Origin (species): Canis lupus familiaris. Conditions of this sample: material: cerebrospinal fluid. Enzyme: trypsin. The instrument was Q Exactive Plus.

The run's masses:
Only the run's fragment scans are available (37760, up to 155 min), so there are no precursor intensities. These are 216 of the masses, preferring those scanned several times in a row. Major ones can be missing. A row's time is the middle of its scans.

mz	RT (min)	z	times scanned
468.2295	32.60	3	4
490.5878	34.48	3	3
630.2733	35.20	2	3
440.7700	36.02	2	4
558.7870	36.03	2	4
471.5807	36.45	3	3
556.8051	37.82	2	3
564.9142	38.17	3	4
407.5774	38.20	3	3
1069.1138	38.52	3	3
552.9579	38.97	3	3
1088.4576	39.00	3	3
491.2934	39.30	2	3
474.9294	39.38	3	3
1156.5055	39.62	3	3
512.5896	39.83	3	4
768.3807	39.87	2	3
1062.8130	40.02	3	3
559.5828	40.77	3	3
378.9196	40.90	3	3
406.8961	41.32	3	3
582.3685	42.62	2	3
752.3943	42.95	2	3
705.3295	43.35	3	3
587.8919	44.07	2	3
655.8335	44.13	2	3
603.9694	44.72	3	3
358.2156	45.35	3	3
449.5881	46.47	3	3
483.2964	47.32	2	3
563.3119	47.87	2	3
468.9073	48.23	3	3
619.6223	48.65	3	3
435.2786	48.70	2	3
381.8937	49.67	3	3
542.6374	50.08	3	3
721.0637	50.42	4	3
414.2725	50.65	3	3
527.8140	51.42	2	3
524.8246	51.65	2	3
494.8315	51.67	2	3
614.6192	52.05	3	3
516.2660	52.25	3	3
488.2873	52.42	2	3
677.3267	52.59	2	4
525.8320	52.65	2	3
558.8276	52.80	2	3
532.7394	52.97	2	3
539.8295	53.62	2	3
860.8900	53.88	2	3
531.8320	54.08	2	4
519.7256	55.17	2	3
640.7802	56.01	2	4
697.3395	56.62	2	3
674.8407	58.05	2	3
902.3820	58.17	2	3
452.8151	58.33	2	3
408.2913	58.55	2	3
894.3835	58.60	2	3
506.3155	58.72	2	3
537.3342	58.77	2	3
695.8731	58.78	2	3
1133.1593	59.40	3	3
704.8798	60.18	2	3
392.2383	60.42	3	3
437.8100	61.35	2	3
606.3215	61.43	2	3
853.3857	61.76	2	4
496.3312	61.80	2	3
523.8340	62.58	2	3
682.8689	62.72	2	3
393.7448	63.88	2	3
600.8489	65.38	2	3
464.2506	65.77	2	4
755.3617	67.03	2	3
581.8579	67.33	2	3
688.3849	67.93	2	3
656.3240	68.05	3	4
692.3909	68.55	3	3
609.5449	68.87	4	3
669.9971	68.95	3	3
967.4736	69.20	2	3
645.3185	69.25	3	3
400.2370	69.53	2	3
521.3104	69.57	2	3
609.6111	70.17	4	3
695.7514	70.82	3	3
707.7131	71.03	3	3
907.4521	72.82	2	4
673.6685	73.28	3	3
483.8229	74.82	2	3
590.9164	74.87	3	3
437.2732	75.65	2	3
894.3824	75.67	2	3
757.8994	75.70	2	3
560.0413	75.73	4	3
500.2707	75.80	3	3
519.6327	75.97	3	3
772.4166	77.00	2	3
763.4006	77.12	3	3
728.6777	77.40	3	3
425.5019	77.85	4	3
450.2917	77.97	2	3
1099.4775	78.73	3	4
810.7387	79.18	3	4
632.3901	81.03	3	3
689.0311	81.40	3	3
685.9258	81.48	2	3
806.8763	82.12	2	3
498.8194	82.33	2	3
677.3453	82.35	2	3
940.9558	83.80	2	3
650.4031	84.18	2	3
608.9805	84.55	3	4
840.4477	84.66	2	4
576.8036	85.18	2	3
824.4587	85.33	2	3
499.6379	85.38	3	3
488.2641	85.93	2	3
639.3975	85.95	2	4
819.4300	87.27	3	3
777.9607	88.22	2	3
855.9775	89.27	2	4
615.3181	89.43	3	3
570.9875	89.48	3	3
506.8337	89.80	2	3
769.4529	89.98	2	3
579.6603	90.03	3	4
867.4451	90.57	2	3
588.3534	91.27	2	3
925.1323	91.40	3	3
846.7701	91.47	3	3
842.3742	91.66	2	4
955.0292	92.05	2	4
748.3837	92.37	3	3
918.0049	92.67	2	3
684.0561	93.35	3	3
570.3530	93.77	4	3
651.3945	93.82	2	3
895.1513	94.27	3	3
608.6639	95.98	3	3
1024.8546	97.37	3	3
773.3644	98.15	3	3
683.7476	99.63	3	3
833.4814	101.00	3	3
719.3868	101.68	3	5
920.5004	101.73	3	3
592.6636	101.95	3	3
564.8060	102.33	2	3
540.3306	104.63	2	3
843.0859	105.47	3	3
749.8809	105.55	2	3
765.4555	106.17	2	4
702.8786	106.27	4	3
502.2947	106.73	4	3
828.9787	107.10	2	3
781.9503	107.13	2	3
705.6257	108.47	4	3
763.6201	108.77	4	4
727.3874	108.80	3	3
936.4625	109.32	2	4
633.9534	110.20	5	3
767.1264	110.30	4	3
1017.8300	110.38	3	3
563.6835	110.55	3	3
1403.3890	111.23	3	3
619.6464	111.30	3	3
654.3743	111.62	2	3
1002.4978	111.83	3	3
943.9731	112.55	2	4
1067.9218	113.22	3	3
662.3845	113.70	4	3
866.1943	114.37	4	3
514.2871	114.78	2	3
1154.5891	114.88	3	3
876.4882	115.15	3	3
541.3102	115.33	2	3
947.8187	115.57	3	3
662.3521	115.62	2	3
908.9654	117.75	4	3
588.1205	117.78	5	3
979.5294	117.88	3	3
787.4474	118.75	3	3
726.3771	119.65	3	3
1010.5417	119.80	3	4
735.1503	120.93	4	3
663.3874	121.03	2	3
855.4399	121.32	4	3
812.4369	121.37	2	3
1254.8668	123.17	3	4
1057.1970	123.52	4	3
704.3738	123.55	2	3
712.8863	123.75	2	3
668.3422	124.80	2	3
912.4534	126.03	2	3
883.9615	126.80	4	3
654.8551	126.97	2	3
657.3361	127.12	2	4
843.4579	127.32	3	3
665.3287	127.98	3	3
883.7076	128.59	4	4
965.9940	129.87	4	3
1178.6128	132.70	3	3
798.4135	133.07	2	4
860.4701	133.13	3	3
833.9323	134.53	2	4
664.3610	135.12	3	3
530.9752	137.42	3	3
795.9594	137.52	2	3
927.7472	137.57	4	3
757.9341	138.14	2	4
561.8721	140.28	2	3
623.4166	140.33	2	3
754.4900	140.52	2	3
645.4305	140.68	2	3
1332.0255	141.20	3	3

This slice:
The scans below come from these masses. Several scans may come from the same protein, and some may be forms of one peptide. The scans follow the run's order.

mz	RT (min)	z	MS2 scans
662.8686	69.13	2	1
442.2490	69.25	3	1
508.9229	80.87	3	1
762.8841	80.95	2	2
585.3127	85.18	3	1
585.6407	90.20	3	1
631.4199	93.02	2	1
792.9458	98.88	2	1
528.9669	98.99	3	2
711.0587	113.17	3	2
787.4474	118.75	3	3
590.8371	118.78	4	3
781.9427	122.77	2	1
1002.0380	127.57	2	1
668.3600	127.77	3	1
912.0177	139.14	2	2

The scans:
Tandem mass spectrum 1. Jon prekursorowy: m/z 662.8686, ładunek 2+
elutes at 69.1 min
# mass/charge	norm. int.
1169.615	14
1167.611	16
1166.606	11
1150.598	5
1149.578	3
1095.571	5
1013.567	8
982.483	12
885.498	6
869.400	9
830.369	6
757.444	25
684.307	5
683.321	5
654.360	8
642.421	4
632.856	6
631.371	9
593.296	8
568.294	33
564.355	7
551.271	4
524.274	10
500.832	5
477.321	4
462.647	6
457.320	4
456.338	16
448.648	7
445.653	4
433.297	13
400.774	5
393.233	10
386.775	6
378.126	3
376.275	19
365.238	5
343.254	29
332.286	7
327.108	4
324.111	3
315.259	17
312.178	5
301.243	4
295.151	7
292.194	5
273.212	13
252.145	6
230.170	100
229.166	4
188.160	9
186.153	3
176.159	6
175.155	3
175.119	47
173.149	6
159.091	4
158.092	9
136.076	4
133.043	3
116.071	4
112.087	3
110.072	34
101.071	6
Leading candidate: (+229.16)-LLWDQQHR [99%]
Source protein: Serpin family G member 1 (SERPING1, A0A8P0NZC4)
Ions assigned: 230.170 [intact tag], 175.119 [y1], 110.072 [H immonium], 568.294 [y4], 343.254 [b1], 757.444 [b4], 315.259 [a1], 456.338 [b2], 982.483 [y7], 869.400 [y6], 158.092 [y1-NH3], 654.360 [precursor-NH3++], 1013.567 [b6], 295.151 [y2-NH3], 885.498 [b5], 101.071 [Q immonium], 312.178 [y2], 683.321 [y5], 551.271 [y4-NH3], 159.091 [W immonium], 642.421 [b3], 112.087 [R-NH3 immonium]

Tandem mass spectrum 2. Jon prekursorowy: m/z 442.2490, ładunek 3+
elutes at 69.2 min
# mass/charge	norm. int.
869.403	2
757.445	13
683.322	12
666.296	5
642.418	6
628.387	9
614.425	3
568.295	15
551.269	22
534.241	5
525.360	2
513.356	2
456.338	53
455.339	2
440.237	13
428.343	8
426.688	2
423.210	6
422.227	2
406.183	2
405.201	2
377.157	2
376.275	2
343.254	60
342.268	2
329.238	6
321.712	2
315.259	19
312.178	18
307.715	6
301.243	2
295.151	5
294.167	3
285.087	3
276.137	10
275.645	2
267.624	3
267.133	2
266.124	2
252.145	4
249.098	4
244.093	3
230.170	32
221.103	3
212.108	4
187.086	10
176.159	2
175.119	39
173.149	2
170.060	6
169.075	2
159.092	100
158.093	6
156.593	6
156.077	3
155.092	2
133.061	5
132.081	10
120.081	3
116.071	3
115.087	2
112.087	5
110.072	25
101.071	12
Same neutral mass as scan 1, in a different charge state and at about the same time. Shared peaks include that scan's b2, b3, b4, y1, y2, y4, y5 and y6.
Leading candidate: (+229.16)-LLWDQQHR [99%]
Source protein: Serpin family G member 1 (SERPING1, A0A8P0NZC4)
Ions assigned: 159.092 [W immonium], 343.254 [b1], 456.338 [b2], 175.119 [y1], 230.170 [intact tag], 110.072 [H immonium], 551.269 [y4-NH3], 315.259 [a1], 312.178 [y2], 568.295 [y4], 757.445 [b4], 440.237 [y3], 683.322 [y5], 101.071 [Q immonium], 276.137 [y4-NH3++], 428.343 [a2], 642.418 [b3], 423.210 [y3-NH3], 158.093 [y1-NH3], 156.593 [y2++], 295.151 [y2-NH3], 112.087 [R-NH3 immonium], 666.296 [y5-NH3], 212.108 [y3-NH3++], 614.425 [a3], 294.167 [y2-H2O], 244.093 [int DQ], 869.403 [y6], 422.227 [y3-H2O], 426.688 [y6-NH3++], 266.124 [int QH]

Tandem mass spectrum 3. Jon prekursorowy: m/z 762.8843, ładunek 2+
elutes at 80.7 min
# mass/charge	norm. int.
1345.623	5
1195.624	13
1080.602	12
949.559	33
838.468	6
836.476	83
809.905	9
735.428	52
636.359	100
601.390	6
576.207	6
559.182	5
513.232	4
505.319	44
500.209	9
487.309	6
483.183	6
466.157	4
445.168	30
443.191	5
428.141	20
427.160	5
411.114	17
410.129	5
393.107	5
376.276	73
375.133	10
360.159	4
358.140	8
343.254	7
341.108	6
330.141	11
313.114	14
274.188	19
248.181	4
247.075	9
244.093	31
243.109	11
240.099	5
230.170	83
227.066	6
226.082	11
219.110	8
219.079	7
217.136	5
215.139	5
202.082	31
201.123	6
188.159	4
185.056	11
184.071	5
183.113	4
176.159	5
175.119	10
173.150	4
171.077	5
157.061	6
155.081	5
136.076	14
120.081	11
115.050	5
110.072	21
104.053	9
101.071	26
Leading candidate: SNQDMLTVMEK(+229.16) [99%]
Source protein: Serpin family G member 1 (SERPING1, A0A8P0NZC4)
Ions assigned: 636.359 [y3], 230.170 [intact tag], 836.476 [y5], 376.276 [y1], 735.428 [y4], 505.319 [y2], 949.559 [y6], 202.082 [b2], 244.093 [int QD], 445.168 [b4], 101.071 [Q immonium], 428.141 [b4-NH3], 313.114 [b3-NH3], 1195.624 [y8], 1080.602 [y7], 185.056 [b2-NH3], 243.109 [int NQ], 330.141 [b3], 375.133 [int QDM], 247.075 [int DM], 104.053 [M immonium], 219.079 [int DM-CO], 576.207 [b5], 201.123 [int TV], 487.309 [y2-H2O], 559.182 [b5-NH3], 427.160 [b4-H2O], 184.071 [b2-H2O], 215.139 [int LT], 360.159 [int DML], 183.113 [int TV-H2O]

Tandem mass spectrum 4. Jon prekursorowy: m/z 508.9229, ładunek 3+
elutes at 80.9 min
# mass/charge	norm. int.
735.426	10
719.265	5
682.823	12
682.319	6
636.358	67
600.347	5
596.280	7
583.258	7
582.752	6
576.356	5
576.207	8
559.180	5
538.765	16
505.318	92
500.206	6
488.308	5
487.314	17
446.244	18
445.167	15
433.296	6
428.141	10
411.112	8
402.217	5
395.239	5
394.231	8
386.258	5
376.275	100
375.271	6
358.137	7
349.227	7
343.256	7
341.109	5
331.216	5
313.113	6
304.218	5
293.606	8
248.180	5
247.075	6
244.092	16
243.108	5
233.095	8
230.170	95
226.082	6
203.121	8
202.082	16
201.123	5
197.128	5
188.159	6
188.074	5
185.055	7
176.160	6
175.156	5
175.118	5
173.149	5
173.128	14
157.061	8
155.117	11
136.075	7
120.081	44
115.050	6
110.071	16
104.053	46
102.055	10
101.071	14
The same neutral mass as scan 3, in a different charge state and at about the same time. Recurring here: that scan's b2, b4, b5, y1, y2, y3 and y4.
Leading candidate: SNQDMLTVMEK(+229.16) [99%]
Source protein: Serpin family G member 1 (SERPING1, A0A8P0NZC4)
Ions assigned: 376.275 [y1], 230.170 [intact tag], 505.318 [y2], 636.358 [y3], 104.053 [M immonium], 202.082 [b2], 244.092 [int QD], 445.167 [b4], 101.071 [Q immonium], 173.128 [int TV-CO], 735.426 [y4], 102.055 [E immonium], 428.141 [b4-NH3], 576.207 [b5], 358.137 [int NQD], 185.055 [b2-NH3], 247.075 [int DM], 313.113 [b3-NH3], 201.123 [int TV], 243.108 [int NQ], 559.180 [b5-NH3]

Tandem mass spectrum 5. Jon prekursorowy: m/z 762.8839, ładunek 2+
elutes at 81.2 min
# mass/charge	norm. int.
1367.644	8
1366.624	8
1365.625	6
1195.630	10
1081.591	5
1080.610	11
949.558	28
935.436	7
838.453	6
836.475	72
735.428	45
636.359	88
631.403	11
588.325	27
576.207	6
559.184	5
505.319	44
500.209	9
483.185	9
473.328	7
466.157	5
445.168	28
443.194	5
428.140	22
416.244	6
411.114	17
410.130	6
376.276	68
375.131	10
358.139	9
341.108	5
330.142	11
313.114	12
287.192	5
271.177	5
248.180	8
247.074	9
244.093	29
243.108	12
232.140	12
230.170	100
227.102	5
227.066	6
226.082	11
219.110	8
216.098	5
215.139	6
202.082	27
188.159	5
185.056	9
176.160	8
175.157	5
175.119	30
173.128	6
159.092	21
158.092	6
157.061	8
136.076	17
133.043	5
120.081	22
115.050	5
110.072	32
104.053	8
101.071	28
Same precursor as scan 3. The peaks in common include scan 3's y1, y2, y3, y4, y5, y6, y7 and y8.
Leading candidate: SNQDMLTVMEK(+229.16) [99%]
Source protein: Serpin family G member 1 (SERPING1, A0A8P0NZC4)
Ions assigned: 230.170 [intact tag], 636.359 [y3], 836.475 [y5], 376.276 [y1], 735.428 [y4], 505.319 [y2], 244.093 [int QD], 949.558 [y6], 101.071 [Q immonium], 445.168 [b4], 202.082 [b2], 428.140 [b4-NH3], 313.114 [b3-NH3], 243.108 [int NQ], 1080.610 [y7], 330.142 [b3], 1195.630 [y8], 375.131 [int QDM], 185.056 [b2-NH3], 247.074 [int DM], 104.053 [M immonium], 576.207 [b5], 215.139 [int LT], 559.184 [b5-NH3], 216.098 [int QD-CO]

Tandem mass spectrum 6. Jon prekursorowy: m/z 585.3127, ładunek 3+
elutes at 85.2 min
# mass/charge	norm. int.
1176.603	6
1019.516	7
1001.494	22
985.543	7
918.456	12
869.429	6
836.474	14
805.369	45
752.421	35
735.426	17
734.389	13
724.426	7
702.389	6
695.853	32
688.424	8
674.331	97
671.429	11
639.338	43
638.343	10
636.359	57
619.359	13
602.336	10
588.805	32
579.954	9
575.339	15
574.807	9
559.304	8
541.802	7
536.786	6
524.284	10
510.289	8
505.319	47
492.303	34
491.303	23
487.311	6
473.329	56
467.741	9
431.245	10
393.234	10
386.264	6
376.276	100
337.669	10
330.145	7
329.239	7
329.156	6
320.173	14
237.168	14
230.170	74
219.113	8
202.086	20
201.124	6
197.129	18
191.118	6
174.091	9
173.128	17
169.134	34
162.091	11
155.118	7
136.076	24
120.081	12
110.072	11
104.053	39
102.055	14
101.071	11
Against scan 3, the neutral mass is about 229.16 Da heavier. The peaks in common include that scan's y1, y2, y3, y4 and y5. Shifted by that mass: that scan's b2 to 431.245, b3 to 559.304, b4 to 674.331, b5 to 805.369.
Leading candidate: (+229.16)-SNQDMLTVMEK(+229.16) [99%]
Source protein: Serpin family G member 1 (SERPING1, A0A8P0NZC4)
Ions assigned: 376.276 [y1], 674.331 [b4], 230.170 [intact tag], 636.359 [y3], 505.319 [y2], 805.369 [b5], 104.053 [M immonium], 1001.494 [b7-H2O], 735.426 [y4], 102.055 [E immonium], 836.474 [y5], 918.456 [b6], 101.071 [Q immonium], 431.245 [b2], 559.304 [b3], 487.311 [y2-H2O]
Further peaks fit a co-eluting peptide: (+229.16)-YVM(+15.99)LPVADQDK(+229.16)/3 at m/z 584.99, with 491.303 [y2], 492.303 [b2], 619.359 [y3], 639.338 [b3], 734.389 [y4], 752.421 [b4]

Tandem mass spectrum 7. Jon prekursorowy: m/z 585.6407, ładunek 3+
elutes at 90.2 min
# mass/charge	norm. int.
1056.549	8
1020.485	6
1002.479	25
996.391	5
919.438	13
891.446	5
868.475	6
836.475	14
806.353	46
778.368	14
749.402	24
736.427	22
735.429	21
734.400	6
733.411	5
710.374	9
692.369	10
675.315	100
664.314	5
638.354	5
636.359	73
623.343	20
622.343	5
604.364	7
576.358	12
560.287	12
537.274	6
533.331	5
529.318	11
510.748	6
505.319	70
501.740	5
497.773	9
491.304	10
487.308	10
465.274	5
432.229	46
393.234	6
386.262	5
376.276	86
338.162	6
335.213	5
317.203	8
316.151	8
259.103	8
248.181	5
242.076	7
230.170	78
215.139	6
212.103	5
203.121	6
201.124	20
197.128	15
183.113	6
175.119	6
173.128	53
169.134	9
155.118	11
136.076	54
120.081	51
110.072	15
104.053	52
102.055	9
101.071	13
Against scan 6, the neutral mass is about 0.98 Da heavier. Recurring here: scan 6's y1, y2, y3, y4 and y5. Shifted by that mass: scan 6's b2 to 432.229, b3 to 560.287, b4 to 675.315, b5 to 806.353, b6 to 919.438.
Leading candidate: (+229.16)-SN(+0.98)QDMLTVMEK(+229.16) [98%]
Source protein: Serpin family G member 1 (SERPING1, A0A8P0NZC4)
Ions assigned: 675.315 [b4], 376.276 [y1], 230.170 [intact tag], 636.359 [y3], 505.319 [y2], 173.128 [int TV-CO], 104.053 [M immonium], 806.353 [b5], 432.229 [b2], 1002.479 [b7-H2O], 735.429 [y4], 201.124 [int TV], 197.128 [int LT-H2O], 836.475 [y5], 919.438 [b6], 101.071 [Q immonium], 560.287 [b3], 487.308 [y2-H2O], 102.055 [E immonium], 317.203 [b1], 1020.485 [b7], 215.139 [int LT], 183.113 [int TV-H2O], 891.446 [a6]

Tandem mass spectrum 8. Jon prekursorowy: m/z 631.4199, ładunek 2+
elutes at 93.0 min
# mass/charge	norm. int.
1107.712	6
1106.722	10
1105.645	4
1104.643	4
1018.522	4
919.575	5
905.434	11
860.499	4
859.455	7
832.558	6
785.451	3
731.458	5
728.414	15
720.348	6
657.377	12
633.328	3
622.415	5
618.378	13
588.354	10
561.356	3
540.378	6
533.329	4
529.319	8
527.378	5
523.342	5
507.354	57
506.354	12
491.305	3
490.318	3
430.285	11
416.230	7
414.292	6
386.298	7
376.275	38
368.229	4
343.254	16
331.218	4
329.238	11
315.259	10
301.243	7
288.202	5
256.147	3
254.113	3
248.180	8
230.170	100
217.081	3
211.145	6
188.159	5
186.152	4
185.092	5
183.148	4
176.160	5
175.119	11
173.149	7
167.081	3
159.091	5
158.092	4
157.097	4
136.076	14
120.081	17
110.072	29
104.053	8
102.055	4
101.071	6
Leading candidate: (+229.16)-LSPIVFK(+229.16) [98%]
Source protein: Serpin family G member 1 (SERPING1, A0A8P0NZC4)
Ions assigned: 230.170 [intact tag], 376.275 [y1], 120.081 [F immonium], 343.254 [b1], 430.285 [b2], 315.259 [a1], 832.558 [y5], 523.342 [y2], 919.575 [y6], 622.415 [y3]

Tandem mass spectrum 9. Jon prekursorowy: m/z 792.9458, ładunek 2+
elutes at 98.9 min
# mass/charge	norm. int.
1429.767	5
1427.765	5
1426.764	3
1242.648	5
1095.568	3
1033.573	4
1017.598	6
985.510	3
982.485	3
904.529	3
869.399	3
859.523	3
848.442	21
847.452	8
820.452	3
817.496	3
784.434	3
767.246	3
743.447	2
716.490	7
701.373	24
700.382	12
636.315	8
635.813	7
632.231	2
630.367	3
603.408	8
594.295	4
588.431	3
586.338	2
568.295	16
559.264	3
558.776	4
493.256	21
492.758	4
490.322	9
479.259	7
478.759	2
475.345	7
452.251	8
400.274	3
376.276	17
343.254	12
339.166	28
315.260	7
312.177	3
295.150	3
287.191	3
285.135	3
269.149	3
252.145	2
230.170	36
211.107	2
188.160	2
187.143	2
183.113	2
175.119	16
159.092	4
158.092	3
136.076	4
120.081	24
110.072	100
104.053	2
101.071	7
Against scan 2, this peptide measures about 260.15 Da heavier. The peaks in common include that scan's b1, y1, y2, y4 and y6. Moved by the same mass: scan 2's b2 to 716.490 (b4 here), b4 to 1017.598 (b6 here).
Leading candidate: (+229.16)-LFLLWDQQHR [99%]
Source protein: Serpin family G member 1 (SERPING1, A0A8P0NZC4)
Ions assigned: 110.072 [H immonium], 230.170 [intact tag], 120.081 [F immonium], 175.119 [y1], 568.295 [y4], 343.254 [b1], 490.322 [b2], 603.408 [b3], 101.071 [Q immonium], 315.260 [a1], 716.490 [b4], 1017.598 [b6], 1242.648 [y9], 159.092 [W immonium], 1095.568 [y8], 784.434 [precursor-NH3++], 982.485 [y7], 869.399 [y6], 312.177 [y2], 295.150 [y2-NH3], 158.092 [y1-NH3]

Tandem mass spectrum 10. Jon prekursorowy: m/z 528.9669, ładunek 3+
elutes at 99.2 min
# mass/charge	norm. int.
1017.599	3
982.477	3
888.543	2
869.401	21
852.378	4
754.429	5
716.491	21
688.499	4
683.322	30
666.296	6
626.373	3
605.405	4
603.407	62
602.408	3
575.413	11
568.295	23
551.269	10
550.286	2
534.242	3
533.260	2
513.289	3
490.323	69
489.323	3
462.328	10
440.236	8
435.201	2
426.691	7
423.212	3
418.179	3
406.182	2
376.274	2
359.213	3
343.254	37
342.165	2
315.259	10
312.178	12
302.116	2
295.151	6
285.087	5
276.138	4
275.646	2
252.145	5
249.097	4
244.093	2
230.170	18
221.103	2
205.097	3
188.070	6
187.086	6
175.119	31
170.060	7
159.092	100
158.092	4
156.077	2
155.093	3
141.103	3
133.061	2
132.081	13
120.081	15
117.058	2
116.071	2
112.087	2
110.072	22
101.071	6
The same neutral mass as scan 9, in a different charge state and at about the same time. The peaks in common include that scan's b3, b4, b6, y1, y2, y4, y6 and y7.
Leading candidate: (+229.16)-LFLLWDQQHR [99%]
Source protein: Serpin family G member 1 (SERPING1, A0A8P0NZC4)
Ions assigned: 159.092 [W immonium], 490.323 [b2], 603.407 [b3], 343.254 [b1], 175.119 [y1], 683.322 [y5], 568.295 [y4], 110.072 [H immonium], 716.491 [b4], 869.401 [y6], 230.170 [intact tag], 120.081 [F immonium], 312.178 [y2], 575.413 [a3], 462.328 [a2], 315.259 [a1], 551.269 [y4-NH3], 440.236 [y3], 426.691 [y6-NH3++], 666.296 [y5-NH3], 101.071 [Q immonium], 295.151 [y2-NH3], 276.138 [y4-NH3++], 688.499 [a4], 158.092 [y1-NH3], 852.378 [y6-NH3], 982.477 [y7], 423.212 [y3-NH3], 1017.599 [b6], 302.116 [int WD], 435.201 [y6++], 112.087 [R-NH3 immonium], 550.286 [y4-H2O], 244.093 [int DQ], 342.165 [y5++]

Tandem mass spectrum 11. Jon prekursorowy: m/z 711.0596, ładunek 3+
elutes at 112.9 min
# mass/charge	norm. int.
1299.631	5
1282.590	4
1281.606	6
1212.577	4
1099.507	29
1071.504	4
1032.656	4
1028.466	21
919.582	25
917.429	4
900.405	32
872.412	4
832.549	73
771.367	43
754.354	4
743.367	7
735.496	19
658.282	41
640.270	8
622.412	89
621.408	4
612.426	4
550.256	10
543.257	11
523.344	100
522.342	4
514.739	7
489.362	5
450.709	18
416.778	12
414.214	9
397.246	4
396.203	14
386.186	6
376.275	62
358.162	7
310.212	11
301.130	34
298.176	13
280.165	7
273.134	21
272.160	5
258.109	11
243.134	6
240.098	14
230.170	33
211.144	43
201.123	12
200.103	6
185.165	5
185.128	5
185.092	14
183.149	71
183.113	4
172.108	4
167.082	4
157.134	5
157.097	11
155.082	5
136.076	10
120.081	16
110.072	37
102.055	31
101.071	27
Relative to scan 8, the neutral mass is about 869.33 Da heavier. Recurring here: that scan's y1, y2, y3, y5 and y6. Shifted by that mass: that scan's b2 to 1299.631 (b11 here).
Leading candidate: HYLEDLEQALSPIVFK(+229.16) [99%]
Source protein: Serpin family G member 1 (SERPING1, A0A8P0NZC4)
Ions assigned: 523.344 [y2], 622.412 [y3], 832.549 [y5], 183.149 [int PI-CO], 376.275 [y1], 211.144 [int PI], 771.367 [b6], 658.282 [b5], 110.072 [H immonium], 301.130 [b2], 230.170 [intact tag], 900.405 [b7], 102.055 [E immonium], 1099.507 [b9], 101.071 [Q immonium], 919.582 [y6], 1028.466 [b8], 273.134 [a2], 735.496 [y4], 450.709 [b7++], 120.081 [F immonium], 185.092 [int SP], 240.098 [int EQ-H2O], 396.203 [b3-H2O], 298.176 [int LSP], 416.778 [y5++], 201.123 [int LS], 543.257 [b4], 157.097 [int SP-CO], 310.212 [int PIV], 258.109 [int EQ], 136.076 [Y immonium], 550.256 [b9++], 414.214 [b3], 640.270 [b5-H2O], 743.367 [a6], 514.739 [b8++], 358.162 [int LED], 280.165 [int LSP-H2O], 243.134 [int LE], 386.186 [b6++], 1281.606 [b11-H2O], 200.103 [int QA], 185.128 [int AL], 157.134 [int AL-CO], 272.160 [int ALS], 1299.631 [b11], 1032.656 [y7], 183.113 [int LS-H2O], 1282.590 [b11-NH3], 872.412 [a7], 1071.504 [a9], 167.082 [int SP-H2O], 397.246 [int SPIV], 172.108 [int QA-CO]

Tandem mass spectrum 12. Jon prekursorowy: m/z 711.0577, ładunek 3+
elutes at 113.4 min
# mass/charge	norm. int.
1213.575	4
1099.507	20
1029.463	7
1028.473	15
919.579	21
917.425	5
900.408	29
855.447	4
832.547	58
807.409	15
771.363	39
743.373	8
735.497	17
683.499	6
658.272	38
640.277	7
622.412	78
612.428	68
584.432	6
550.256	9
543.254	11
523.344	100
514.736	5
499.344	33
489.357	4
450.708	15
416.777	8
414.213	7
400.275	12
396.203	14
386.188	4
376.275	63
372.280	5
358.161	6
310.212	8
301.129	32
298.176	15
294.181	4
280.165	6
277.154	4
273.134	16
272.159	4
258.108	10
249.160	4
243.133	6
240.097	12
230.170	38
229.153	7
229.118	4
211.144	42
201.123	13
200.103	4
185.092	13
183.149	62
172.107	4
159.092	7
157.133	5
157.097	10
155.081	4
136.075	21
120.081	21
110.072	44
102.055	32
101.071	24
Same precursor as scan 11. Shared peaks include scan 11's b9++, y1, y2, y3, y4, y5, y5++ and y6.
Leading candidate: HYLEDLEQALSPIVFK(+229.16) [99%]
Source protein: Serpin family G member 1 (SERPING1, A0A8P0NZC4)
Ions assigned: 523.344 [y2], 622.412 [y3], 376.275 [y1], 183.149 [int PI-CO], 832.547 [y5], 110.072 [H immonium], 211.144 [int PI], 771.363 [b6], 230.170 [intact tag], 301.129 [b2], 102.055 [E immonium], 900.408 [b7], 101.071 [Q immonium], 136.075 [Y immonium], 919.579 [y6], 120.081 [F immonium], 1099.507 [b9], 735.497 [y4], 273.134 [a2], 298.176 [int LSP], 450.708 [b7++], 1028.473 [b8], 396.203 [b3-H2O], 185.092 [int SP], 201.123 [int LS], 240.097 [int EQ-H2O], 543.254 [b4], 157.097 [int SP-CO], 258.108 [int EQ], 550.256 [b9++], 743.373 [a6], 310.212 [int PIV], 416.777 [y5++], 640.277 [b5-H2O], 414.213 [b3], 358.161 [int LED], 243.133 [int LE], 280.165 [int LSP-H2O], 514.736 [b8++], 172.107 [int QA-CO], 200.103 [int QA], 386.188 [b6++], 272.159 [int ALS], 229.118 [int DL], 249.160 [int YL-CO], 277.154 [int YL]

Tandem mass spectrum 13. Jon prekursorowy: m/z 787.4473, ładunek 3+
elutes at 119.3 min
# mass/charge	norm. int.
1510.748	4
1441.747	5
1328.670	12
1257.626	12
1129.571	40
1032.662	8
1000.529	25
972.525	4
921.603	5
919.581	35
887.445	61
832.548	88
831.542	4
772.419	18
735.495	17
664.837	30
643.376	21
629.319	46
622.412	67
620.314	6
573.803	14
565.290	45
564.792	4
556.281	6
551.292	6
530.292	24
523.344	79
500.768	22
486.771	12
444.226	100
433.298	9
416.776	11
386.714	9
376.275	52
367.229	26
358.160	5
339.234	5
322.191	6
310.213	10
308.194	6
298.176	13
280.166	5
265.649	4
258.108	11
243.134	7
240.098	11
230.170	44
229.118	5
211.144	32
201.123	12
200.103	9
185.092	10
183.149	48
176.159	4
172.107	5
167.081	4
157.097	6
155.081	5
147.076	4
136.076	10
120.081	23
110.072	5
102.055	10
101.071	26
Compared with scan 11, the neutral mass is about 229.16 Da heavier. Recurring here: that scan's y1, y2, y3, y4, y5, y5++, y6 and y7. Shifted by that mass: scan 11's b2 to 530.292, b3 to 643.376, b4 to 772.419, b5 to 887.445, b6 to 1000.529.
Leading candidate: (+229.16)-HYLEDLEQALSPIVFK(+229.16) [99%]
Source protein: Serpin family G member 1 (SERPING1, A0A8P0NZC4)
Ions assigned: 444.226 [b5++], 832.548 [y5], 523.344 [y2], 622.412 [y3], 887.445 [b5], 376.275 [y1], 183.149 [int PI-CO], 629.319 [b8++], 565.290 [b7++], 230.170 [intact tag], 1129.571 [b7], 919.581 [y6], 211.144 [int PI], 664.837 [b9++], 101.071 [Q immonium], 367.229 [b1], 1000.529 [b6], 530.292 [b2], 120.081 [F immonium], 500.768 [b6++], 643.376 [b3], 772.419 [b4], 735.495 [y4], 298.176 [int LSP], 1328.670 [b9], 201.123 [int LS], 1257.626 [b8], 416.776 [y5++], 240.098 [int EQ-H2O], 258.108 [int EQ], 310.213 [int PIV], 136.076 [Y immonium], 185.092 [int SP], 102.055 [E immonium], 200.103 [int QA], 386.714 [b4++], 1032.662 [y7], 243.134 [int LE], 322.191 [b3++], 620.314 [b8-H2O++], 556.281 [b7-H2O++], 157.097 [int SP-CO], 358.160 [int LED], 280.166 [int LSP-H2O], 172.107 [int QA-CO], 339.234 [a1], 1441.747 [b10], 110.072 [H immonium], 229.118 [int DL], 265.649 [b2++], 167.081 [int SP-H2O]

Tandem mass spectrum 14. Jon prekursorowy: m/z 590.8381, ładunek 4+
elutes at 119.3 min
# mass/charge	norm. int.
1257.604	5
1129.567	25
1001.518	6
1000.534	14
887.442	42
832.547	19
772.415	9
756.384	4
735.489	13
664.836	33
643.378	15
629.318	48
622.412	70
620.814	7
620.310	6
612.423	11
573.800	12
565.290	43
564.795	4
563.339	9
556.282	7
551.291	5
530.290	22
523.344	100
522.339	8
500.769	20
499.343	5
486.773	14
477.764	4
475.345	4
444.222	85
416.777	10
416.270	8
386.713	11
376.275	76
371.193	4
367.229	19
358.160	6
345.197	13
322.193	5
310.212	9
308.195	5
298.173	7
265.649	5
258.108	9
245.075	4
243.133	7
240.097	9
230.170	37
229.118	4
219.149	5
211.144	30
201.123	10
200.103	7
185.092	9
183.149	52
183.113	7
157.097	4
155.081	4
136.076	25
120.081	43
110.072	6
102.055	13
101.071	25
The same neutral mass as scan 13, in a different charge state and at about the same time. Shared peaks include scan 13's b8++, b9++, y1, y2, y3, y4, y5 and y5++.
Leading candidate: (+229.16)-HYLEDLEQALSPIVFK(+229.16) [99%]
Source protein: Serpin family G member 1 (SERPING1, A0A8P0NZC4)
Ions assigned: 523.344 [y2], 444.222 [b5++], 376.275 [y1], 622.412 [y3], 183.149 [int PI-CO], 629.318 [b8++], 120.081 [F immonium], 565.290 [b7++], 887.442 [b5], 230.170 [intact tag], 664.836 [b9++], 211.144 [int PI], 1129.567 [b7], 136.076 [Y immonium], 101.071 [Q immonium], 530.290 [b2], 500.769 [b6++], 367.229 [b1], 832.547 [y5], 643.378 [b3], 1000.534 [b6], 735.489 [y4], 102.055 [E immonium], 386.713 [b4++], 201.123 [int LS], 416.777 [y5++], 772.415 [b4], 240.097 [int EQ-H2O], 185.092 [int SP], 258.108 [int EQ], 310.212 [int PIV], 298.173 [int LSP], 620.814 [b8-NH3++], 243.133 [int LE], 200.103 [int QA], 183.113 [int LS-H2O], 556.282 [b7-H2O++], 110.072 [H immonium], 620.310 [b8-H2O++], 358.160 [int LED], 322.193 [b3++], 265.649 [b2++], 229.118 [int DL], 371.193 [int LEQ], 157.097 [int SP-CO], 756.384 [b11-NH3++], 245.075 [int ED]

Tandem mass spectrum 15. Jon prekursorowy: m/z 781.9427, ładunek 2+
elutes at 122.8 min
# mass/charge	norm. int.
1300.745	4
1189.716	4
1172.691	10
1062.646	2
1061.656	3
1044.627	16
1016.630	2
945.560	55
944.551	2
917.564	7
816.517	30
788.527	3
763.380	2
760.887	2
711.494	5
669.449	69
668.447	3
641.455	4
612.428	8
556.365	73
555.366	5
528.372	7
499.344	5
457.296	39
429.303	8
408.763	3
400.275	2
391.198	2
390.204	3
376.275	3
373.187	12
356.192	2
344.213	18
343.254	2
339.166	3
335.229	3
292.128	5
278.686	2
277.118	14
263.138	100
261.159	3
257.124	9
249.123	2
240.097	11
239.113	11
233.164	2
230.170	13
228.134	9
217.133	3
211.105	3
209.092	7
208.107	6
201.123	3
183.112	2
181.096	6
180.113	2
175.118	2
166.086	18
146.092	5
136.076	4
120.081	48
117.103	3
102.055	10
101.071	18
Leading candidate: (+229.16)-NLVIFEVQQPF [99%]
Source protein: Serpin family G member 1 (SERPING1, A0A8P0NZC4)
Ions assigned: 263.138 [y2], 556.365 [b3], 669.449 [b4], 945.560 [b6], 120.081 [F immonium], 457.296 [b2], 816.517 [b5], 101.071 [Q immonium], 344.213 [b1], 166.086 [y1], 1044.627 [b7], 277.118 [int FE], 230.170 [intact tag], 373.187 [y3-H2O], 102.055 [E immonium], 1172.691 [b8], 228.134 [int VQ], 257.124 [int QQ], 429.303 [a2], 528.372 [a3], 917.564 [a6], 1300.745 [b9], 641.455 [a4], 390.204 [int IFE], 788.527 [a5], 261.159 [int IF], 233.164 [int IF-CO], 1016.630 [a7], 249.123 [int FE-CO], 356.192 [int VQQ], 391.198 [y3]

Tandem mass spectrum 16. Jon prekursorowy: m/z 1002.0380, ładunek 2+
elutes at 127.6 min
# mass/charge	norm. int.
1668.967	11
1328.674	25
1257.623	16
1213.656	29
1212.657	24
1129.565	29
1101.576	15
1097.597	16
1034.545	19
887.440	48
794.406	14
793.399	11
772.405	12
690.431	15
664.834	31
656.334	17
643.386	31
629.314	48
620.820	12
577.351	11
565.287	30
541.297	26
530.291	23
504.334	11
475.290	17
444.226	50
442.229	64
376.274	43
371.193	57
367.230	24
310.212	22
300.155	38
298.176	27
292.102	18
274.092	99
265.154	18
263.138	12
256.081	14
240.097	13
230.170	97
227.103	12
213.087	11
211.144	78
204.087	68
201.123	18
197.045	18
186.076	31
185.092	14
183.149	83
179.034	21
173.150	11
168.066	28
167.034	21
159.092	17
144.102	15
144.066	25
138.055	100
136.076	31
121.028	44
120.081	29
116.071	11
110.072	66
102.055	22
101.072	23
Against scan 13, this peptide measures about 357.26 Da lighter. Recurring here: scan 13's b4, b5, b7, b7++, b8, b8++, b9 and b9++. Moved by the same mass: that scan's y3 to 265.154 (y2 here), y5 to 475.290 (y4 here).
Leading candidate: (+229.16)-HYLEDLEQALSPIVF [99%]
Source protein: Serpin family G member 1 (SERPING1, A0A8P0NZC4)
Ions assigned: 230.170 [intact tag], 110.072 [H immonium], 442.229 [int LEQA], 371.193 [int LEQ], 887.440 [b5], 629.314 [b8++], 664.834 [b9++], 136.076 [Y immonium], 565.287 [b7++], 1213.656 [y11-H2O], 120.081 [F immonium], 1129.565 [b7], 298.176 [int LSP], 1328.674 [b9], 367.230 [b1], 101.072 [Q immonium], 530.291 [b2], 102.055 [E immonium], 310.212 [int PIV], 265.154 [y2], 475.290 [y4], 1257.623 [b8], 1101.576 [a7], 772.405 [b4]

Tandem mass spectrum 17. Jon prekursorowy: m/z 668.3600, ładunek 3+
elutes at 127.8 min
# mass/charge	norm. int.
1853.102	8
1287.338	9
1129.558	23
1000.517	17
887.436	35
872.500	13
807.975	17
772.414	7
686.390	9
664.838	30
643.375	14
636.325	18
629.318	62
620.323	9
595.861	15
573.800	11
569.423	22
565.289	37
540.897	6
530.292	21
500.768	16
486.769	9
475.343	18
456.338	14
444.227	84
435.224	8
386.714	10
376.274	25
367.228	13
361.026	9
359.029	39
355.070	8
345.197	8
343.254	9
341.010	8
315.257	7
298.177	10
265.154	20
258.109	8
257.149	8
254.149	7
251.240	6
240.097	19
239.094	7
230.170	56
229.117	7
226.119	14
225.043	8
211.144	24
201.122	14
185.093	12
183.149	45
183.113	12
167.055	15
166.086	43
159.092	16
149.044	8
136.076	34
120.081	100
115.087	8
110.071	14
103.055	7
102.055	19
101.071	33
Same neutral mass as scan 16, in a different charge state and at about the same time. Recurring here: scan 16's b2, b4, b5, b7, b7++, b8++, b9++ and y2.
Leading candidate: (+229.16)-HYLEDLEQALSPIVF [99%]
Source protein: Serpin family G member 1 (SERPING1, A0A8P0NZC4)
Ions assigned: 120.081 [F immonium], 444.227 [b5++], 629.318 [b8++], 230.170 [intact tag], 183.149 [int PI-CO], 166.086 [y1], 565.289 [b7++], 887.436 [b5], 136.076 [Y immonium], 101.071 [Q immonium], 664.838 [b9++], 211.144 [int PI], 1129.558 [b7], 530.292 [b2], 265.154 [y2], 240.097 [int EQ-H2O], 102.055 [E immonium], 1000.517 [b6], 500.768 [b6++], 201.122 [int LS], 643.375 [b3], 110.071 [H immonium], 367.228 [b1], 183.113 [int LS-H2O], 185.093 [int SP], 386.714 [b4++], 298.177 [int LSP], 258.109 [int EQ], 435.224 [b5-H2O++], 229.117 [int DL], 772.414 [b4]

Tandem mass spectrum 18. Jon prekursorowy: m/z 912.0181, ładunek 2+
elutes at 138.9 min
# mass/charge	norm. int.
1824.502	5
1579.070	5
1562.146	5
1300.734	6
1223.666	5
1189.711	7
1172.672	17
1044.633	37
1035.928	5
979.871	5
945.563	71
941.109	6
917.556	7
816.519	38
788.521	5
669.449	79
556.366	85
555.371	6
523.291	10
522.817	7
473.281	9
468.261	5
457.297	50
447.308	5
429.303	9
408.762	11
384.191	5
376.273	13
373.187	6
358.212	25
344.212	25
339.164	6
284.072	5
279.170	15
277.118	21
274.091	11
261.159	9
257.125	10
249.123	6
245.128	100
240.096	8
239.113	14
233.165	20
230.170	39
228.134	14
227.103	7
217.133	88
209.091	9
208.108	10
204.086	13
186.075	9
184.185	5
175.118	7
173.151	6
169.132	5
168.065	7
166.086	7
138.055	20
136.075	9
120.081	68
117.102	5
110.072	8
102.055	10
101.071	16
Against scan 15, the neutral mass is about 260.15 Da heavier. Shared peaks include that scan's b2, b3, b4, b5, b6, b7, b9 and y1. Moved by the same mass: that scan's y2 to 523.291 (y4 here).
Leading candidate: (+229.16)-NLVIFEVQQPFLF [99%]
Source protein: Serpin family G member 1 (SERPING1, A0A8P0NZC4)
Ions assigned: 245.128 [int PF], 217.133 [int PF-CO], 556.366 [b3], 669.449 [b4], 945.563 [b6], 120.081 [F immonium], 457.297 [b2], 230.170 [intact tag], 816.519 [b5], 1044.633 [b7], 358.212 [int PFL], 344.212 [b1], 277.118 [int FE], 101.071 [Q immonium], 279.170 [y2], 228.134 [int VQ], 257.125 [int QQ], 102.055 [E immonium], 523.291 [y4], 261.159 [y2-H2O], 429.303 [a2], 166.086 [y1], 1300.734 [b9], 373.187 [int QPF], 249.123 [int FE-CO], 788.521 [a5]

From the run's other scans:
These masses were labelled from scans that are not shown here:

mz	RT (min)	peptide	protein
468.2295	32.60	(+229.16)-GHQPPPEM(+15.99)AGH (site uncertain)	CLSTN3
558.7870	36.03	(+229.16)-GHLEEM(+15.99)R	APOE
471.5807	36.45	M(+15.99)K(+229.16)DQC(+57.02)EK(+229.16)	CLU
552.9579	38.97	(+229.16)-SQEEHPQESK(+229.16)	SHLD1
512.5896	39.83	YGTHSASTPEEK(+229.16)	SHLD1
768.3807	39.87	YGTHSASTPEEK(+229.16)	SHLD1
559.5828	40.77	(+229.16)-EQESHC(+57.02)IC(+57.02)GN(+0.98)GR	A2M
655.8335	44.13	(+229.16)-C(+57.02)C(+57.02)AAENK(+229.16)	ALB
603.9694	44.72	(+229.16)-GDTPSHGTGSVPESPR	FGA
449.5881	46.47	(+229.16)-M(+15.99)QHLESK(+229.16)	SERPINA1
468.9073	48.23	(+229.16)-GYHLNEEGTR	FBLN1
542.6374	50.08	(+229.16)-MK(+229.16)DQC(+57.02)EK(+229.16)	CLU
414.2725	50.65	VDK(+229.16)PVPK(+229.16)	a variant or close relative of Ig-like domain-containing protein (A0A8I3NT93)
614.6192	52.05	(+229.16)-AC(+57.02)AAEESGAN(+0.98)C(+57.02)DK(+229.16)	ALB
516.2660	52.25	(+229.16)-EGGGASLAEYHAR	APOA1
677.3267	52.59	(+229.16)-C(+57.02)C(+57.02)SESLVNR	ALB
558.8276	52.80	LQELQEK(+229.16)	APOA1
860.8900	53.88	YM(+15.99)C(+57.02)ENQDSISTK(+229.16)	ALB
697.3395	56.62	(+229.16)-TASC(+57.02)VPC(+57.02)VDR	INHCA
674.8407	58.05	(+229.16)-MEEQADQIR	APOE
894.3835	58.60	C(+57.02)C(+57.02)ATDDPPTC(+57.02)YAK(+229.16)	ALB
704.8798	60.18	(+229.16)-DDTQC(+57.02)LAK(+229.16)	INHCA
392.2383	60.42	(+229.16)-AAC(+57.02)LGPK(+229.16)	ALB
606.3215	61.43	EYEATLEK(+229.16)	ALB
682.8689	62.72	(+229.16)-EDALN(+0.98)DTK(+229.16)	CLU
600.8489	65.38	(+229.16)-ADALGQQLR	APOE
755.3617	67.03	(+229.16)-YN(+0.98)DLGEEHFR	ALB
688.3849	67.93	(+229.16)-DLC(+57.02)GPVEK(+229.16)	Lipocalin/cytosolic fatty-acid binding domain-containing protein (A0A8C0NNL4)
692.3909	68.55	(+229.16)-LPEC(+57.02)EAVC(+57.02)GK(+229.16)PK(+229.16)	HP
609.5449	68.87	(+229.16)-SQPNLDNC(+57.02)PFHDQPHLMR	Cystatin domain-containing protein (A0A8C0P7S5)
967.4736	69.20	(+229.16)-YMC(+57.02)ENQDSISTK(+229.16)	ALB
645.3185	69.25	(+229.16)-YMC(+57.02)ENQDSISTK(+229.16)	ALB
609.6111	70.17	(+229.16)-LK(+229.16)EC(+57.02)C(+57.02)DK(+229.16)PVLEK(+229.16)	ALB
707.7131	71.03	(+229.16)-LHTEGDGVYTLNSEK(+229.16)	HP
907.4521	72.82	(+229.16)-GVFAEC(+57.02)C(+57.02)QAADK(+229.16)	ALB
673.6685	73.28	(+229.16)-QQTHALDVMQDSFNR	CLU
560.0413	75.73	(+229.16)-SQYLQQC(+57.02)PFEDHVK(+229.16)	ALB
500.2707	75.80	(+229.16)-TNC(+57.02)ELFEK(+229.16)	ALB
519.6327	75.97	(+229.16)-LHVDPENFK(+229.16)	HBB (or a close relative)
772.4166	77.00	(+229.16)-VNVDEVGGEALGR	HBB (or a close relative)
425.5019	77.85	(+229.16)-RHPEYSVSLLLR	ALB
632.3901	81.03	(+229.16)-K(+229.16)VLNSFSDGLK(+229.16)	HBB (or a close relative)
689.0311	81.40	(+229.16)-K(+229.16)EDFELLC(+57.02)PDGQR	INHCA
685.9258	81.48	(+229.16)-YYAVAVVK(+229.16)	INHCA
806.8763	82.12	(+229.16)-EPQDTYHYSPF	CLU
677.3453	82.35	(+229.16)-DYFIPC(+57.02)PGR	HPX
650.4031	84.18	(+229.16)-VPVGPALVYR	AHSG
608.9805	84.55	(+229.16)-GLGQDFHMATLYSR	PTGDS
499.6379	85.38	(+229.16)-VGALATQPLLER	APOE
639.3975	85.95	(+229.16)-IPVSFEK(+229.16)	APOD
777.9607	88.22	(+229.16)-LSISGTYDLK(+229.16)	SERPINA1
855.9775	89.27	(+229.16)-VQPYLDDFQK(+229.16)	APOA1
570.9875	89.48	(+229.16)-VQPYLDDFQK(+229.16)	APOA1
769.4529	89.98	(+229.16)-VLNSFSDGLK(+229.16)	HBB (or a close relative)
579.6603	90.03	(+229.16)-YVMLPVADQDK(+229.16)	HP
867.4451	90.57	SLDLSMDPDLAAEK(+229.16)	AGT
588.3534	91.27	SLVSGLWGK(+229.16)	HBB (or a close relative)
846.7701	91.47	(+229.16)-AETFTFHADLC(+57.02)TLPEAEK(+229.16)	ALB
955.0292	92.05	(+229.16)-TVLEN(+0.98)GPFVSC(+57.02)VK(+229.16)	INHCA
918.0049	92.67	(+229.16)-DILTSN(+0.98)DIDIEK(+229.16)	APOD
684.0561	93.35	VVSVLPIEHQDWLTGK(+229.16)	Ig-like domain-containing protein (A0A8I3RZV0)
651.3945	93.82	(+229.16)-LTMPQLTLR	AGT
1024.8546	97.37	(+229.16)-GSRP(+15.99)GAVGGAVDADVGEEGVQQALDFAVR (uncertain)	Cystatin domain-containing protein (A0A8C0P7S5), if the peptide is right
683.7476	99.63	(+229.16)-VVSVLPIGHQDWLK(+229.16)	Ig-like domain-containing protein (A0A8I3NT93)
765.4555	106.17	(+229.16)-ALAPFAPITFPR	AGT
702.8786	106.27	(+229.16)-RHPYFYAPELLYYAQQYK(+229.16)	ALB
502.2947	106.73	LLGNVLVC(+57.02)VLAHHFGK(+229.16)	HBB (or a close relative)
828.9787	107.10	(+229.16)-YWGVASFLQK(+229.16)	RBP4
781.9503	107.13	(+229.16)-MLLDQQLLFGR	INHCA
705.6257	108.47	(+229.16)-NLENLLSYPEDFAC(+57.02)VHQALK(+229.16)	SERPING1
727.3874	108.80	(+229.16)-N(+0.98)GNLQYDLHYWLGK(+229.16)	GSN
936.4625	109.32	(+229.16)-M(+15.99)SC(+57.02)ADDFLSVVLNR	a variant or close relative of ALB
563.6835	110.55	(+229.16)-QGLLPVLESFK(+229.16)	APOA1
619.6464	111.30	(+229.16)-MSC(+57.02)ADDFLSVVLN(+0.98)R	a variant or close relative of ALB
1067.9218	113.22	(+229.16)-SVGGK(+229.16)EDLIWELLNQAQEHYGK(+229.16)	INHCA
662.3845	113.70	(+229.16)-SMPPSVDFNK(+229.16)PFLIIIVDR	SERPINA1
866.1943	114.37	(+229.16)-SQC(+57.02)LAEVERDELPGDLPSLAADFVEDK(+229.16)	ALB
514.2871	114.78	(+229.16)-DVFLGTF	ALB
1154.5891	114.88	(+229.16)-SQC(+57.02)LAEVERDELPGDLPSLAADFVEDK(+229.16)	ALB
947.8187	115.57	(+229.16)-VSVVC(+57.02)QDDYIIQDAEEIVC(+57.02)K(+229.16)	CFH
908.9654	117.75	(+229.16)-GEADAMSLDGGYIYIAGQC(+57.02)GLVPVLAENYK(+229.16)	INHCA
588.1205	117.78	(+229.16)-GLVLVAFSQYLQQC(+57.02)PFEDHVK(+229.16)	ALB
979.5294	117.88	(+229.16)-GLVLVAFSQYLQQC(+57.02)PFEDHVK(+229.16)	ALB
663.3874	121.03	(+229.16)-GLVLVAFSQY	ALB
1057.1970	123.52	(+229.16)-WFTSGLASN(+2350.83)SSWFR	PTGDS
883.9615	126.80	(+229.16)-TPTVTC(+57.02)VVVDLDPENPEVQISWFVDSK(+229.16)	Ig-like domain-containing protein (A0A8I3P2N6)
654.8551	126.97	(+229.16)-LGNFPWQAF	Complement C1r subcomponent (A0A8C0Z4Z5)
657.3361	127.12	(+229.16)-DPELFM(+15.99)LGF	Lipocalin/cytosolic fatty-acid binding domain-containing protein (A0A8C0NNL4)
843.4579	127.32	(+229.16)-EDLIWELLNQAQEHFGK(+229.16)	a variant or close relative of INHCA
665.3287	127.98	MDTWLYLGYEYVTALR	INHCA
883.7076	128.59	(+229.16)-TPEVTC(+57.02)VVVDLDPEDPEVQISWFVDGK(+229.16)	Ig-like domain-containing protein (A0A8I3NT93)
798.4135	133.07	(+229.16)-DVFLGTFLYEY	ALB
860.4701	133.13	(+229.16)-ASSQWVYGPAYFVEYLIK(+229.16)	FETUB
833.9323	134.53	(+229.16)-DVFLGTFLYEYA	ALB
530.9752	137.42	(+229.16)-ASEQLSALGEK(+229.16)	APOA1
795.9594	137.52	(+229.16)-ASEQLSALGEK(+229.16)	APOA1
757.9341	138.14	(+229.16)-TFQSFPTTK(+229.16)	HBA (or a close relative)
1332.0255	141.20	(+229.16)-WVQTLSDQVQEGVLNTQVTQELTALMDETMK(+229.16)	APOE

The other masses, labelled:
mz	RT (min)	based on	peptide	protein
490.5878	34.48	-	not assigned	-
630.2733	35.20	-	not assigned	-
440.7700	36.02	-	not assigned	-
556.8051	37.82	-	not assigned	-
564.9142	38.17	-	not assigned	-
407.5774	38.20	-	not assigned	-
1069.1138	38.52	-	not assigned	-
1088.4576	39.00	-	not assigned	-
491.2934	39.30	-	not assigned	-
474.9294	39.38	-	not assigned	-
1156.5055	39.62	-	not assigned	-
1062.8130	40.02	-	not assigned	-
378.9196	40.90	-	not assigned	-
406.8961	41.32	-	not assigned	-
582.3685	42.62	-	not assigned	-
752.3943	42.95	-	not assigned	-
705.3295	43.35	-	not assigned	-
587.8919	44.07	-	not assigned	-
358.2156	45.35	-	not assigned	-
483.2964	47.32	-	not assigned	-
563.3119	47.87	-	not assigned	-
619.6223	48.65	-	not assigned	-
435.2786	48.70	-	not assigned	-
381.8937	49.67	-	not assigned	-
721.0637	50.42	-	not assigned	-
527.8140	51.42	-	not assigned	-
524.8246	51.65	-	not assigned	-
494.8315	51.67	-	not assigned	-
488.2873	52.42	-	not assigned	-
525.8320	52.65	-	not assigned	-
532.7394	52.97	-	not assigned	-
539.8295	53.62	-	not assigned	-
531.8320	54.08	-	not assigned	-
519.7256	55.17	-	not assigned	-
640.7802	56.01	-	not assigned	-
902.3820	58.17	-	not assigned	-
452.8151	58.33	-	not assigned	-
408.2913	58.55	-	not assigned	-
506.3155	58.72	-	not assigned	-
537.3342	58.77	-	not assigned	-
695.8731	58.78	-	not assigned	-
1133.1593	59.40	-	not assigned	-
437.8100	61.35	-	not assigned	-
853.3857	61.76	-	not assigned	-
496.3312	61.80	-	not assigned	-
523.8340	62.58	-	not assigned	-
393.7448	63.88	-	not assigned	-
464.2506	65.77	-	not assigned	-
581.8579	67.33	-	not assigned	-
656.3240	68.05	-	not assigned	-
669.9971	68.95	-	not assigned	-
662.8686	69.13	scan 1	(+229.16)-LLWDQQHR	SERPING1
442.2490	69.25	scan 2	(+229.16)-LLWDQQHR	SERPING1
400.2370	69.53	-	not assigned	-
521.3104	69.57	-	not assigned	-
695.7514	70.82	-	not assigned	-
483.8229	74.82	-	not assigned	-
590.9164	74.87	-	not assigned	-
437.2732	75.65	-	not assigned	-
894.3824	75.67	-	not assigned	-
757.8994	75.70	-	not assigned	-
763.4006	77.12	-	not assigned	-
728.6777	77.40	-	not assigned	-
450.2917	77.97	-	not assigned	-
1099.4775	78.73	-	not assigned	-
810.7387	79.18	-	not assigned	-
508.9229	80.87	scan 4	SNQDMLTVMEK(+229.16)	SERPING1
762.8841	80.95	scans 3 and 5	SNQDMLTVMEK(+229.16)	SERPING1
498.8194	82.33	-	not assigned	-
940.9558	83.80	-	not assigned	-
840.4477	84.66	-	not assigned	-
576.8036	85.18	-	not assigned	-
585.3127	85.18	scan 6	(+229.16)-SNQDMLTVMEK(+229.16)	SERPING1
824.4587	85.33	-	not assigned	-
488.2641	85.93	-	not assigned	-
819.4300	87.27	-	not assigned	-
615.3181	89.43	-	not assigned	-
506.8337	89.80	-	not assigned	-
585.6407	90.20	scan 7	(+229.16)-SN(+0.98)QDMLTVMEK(+229.16)	SERPING1
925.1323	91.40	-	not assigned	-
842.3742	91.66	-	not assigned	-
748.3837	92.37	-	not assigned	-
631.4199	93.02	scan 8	(+229.16)-LSPIVFK(+229.16)	SERPING1
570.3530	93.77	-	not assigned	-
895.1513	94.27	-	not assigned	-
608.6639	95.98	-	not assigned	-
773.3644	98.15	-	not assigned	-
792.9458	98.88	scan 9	(+229.16)-LFLLWDQQHR	SERPING1
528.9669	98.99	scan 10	(+229.16)-LFLLWDQQHR	SERPING1
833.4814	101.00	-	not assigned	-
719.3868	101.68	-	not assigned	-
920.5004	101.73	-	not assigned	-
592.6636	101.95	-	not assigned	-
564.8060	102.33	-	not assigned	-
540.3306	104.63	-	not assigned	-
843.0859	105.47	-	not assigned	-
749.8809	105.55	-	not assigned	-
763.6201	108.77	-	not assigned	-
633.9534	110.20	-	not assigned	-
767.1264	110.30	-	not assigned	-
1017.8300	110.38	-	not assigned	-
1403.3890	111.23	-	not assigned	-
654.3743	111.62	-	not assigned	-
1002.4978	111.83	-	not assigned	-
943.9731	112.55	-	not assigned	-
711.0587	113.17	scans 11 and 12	HYLEDLEQALSPIVFK(+229.16)	SERPING1
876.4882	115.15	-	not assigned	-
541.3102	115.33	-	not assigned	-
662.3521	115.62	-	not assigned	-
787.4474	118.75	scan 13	(+229.16)-HYLEDLEQALSPIVFK(+229.16)	SERPING1
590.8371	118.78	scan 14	(+229.16)-HYLEDLEQALSPIVFK(+229.16)	SERPING1
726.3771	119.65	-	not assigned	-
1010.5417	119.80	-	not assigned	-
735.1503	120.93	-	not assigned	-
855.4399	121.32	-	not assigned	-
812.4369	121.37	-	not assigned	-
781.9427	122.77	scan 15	(+229.16)-NLVIFEVQQPF	SERPING1
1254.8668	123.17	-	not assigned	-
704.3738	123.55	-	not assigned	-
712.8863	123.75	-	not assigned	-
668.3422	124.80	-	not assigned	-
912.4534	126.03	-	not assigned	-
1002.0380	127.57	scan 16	(+229.16)-HYLEDLEQALSPIVF	SERPING1
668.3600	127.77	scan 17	(+229.16)-HYLEDLEQALSPIVF	SERPING1
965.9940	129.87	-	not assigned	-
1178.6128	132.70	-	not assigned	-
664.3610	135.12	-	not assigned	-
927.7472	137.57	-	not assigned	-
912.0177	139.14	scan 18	(+229.16)-NLVIFEVQQPFLF	SERPING1
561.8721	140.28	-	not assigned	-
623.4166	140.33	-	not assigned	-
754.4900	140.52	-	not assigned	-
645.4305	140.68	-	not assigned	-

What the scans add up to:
- Scans 1, 2, 3, 4, 5, 6, 7, 8, 9, 10, 11, 12, 13, 14, 15, 16, 17 and 18: 8 peptides of Serpin family G member 1 (SERPING1, A0A8P0NZC4). These scans cover residues 493-508, 533-543 and 595-615 of its 628 residues.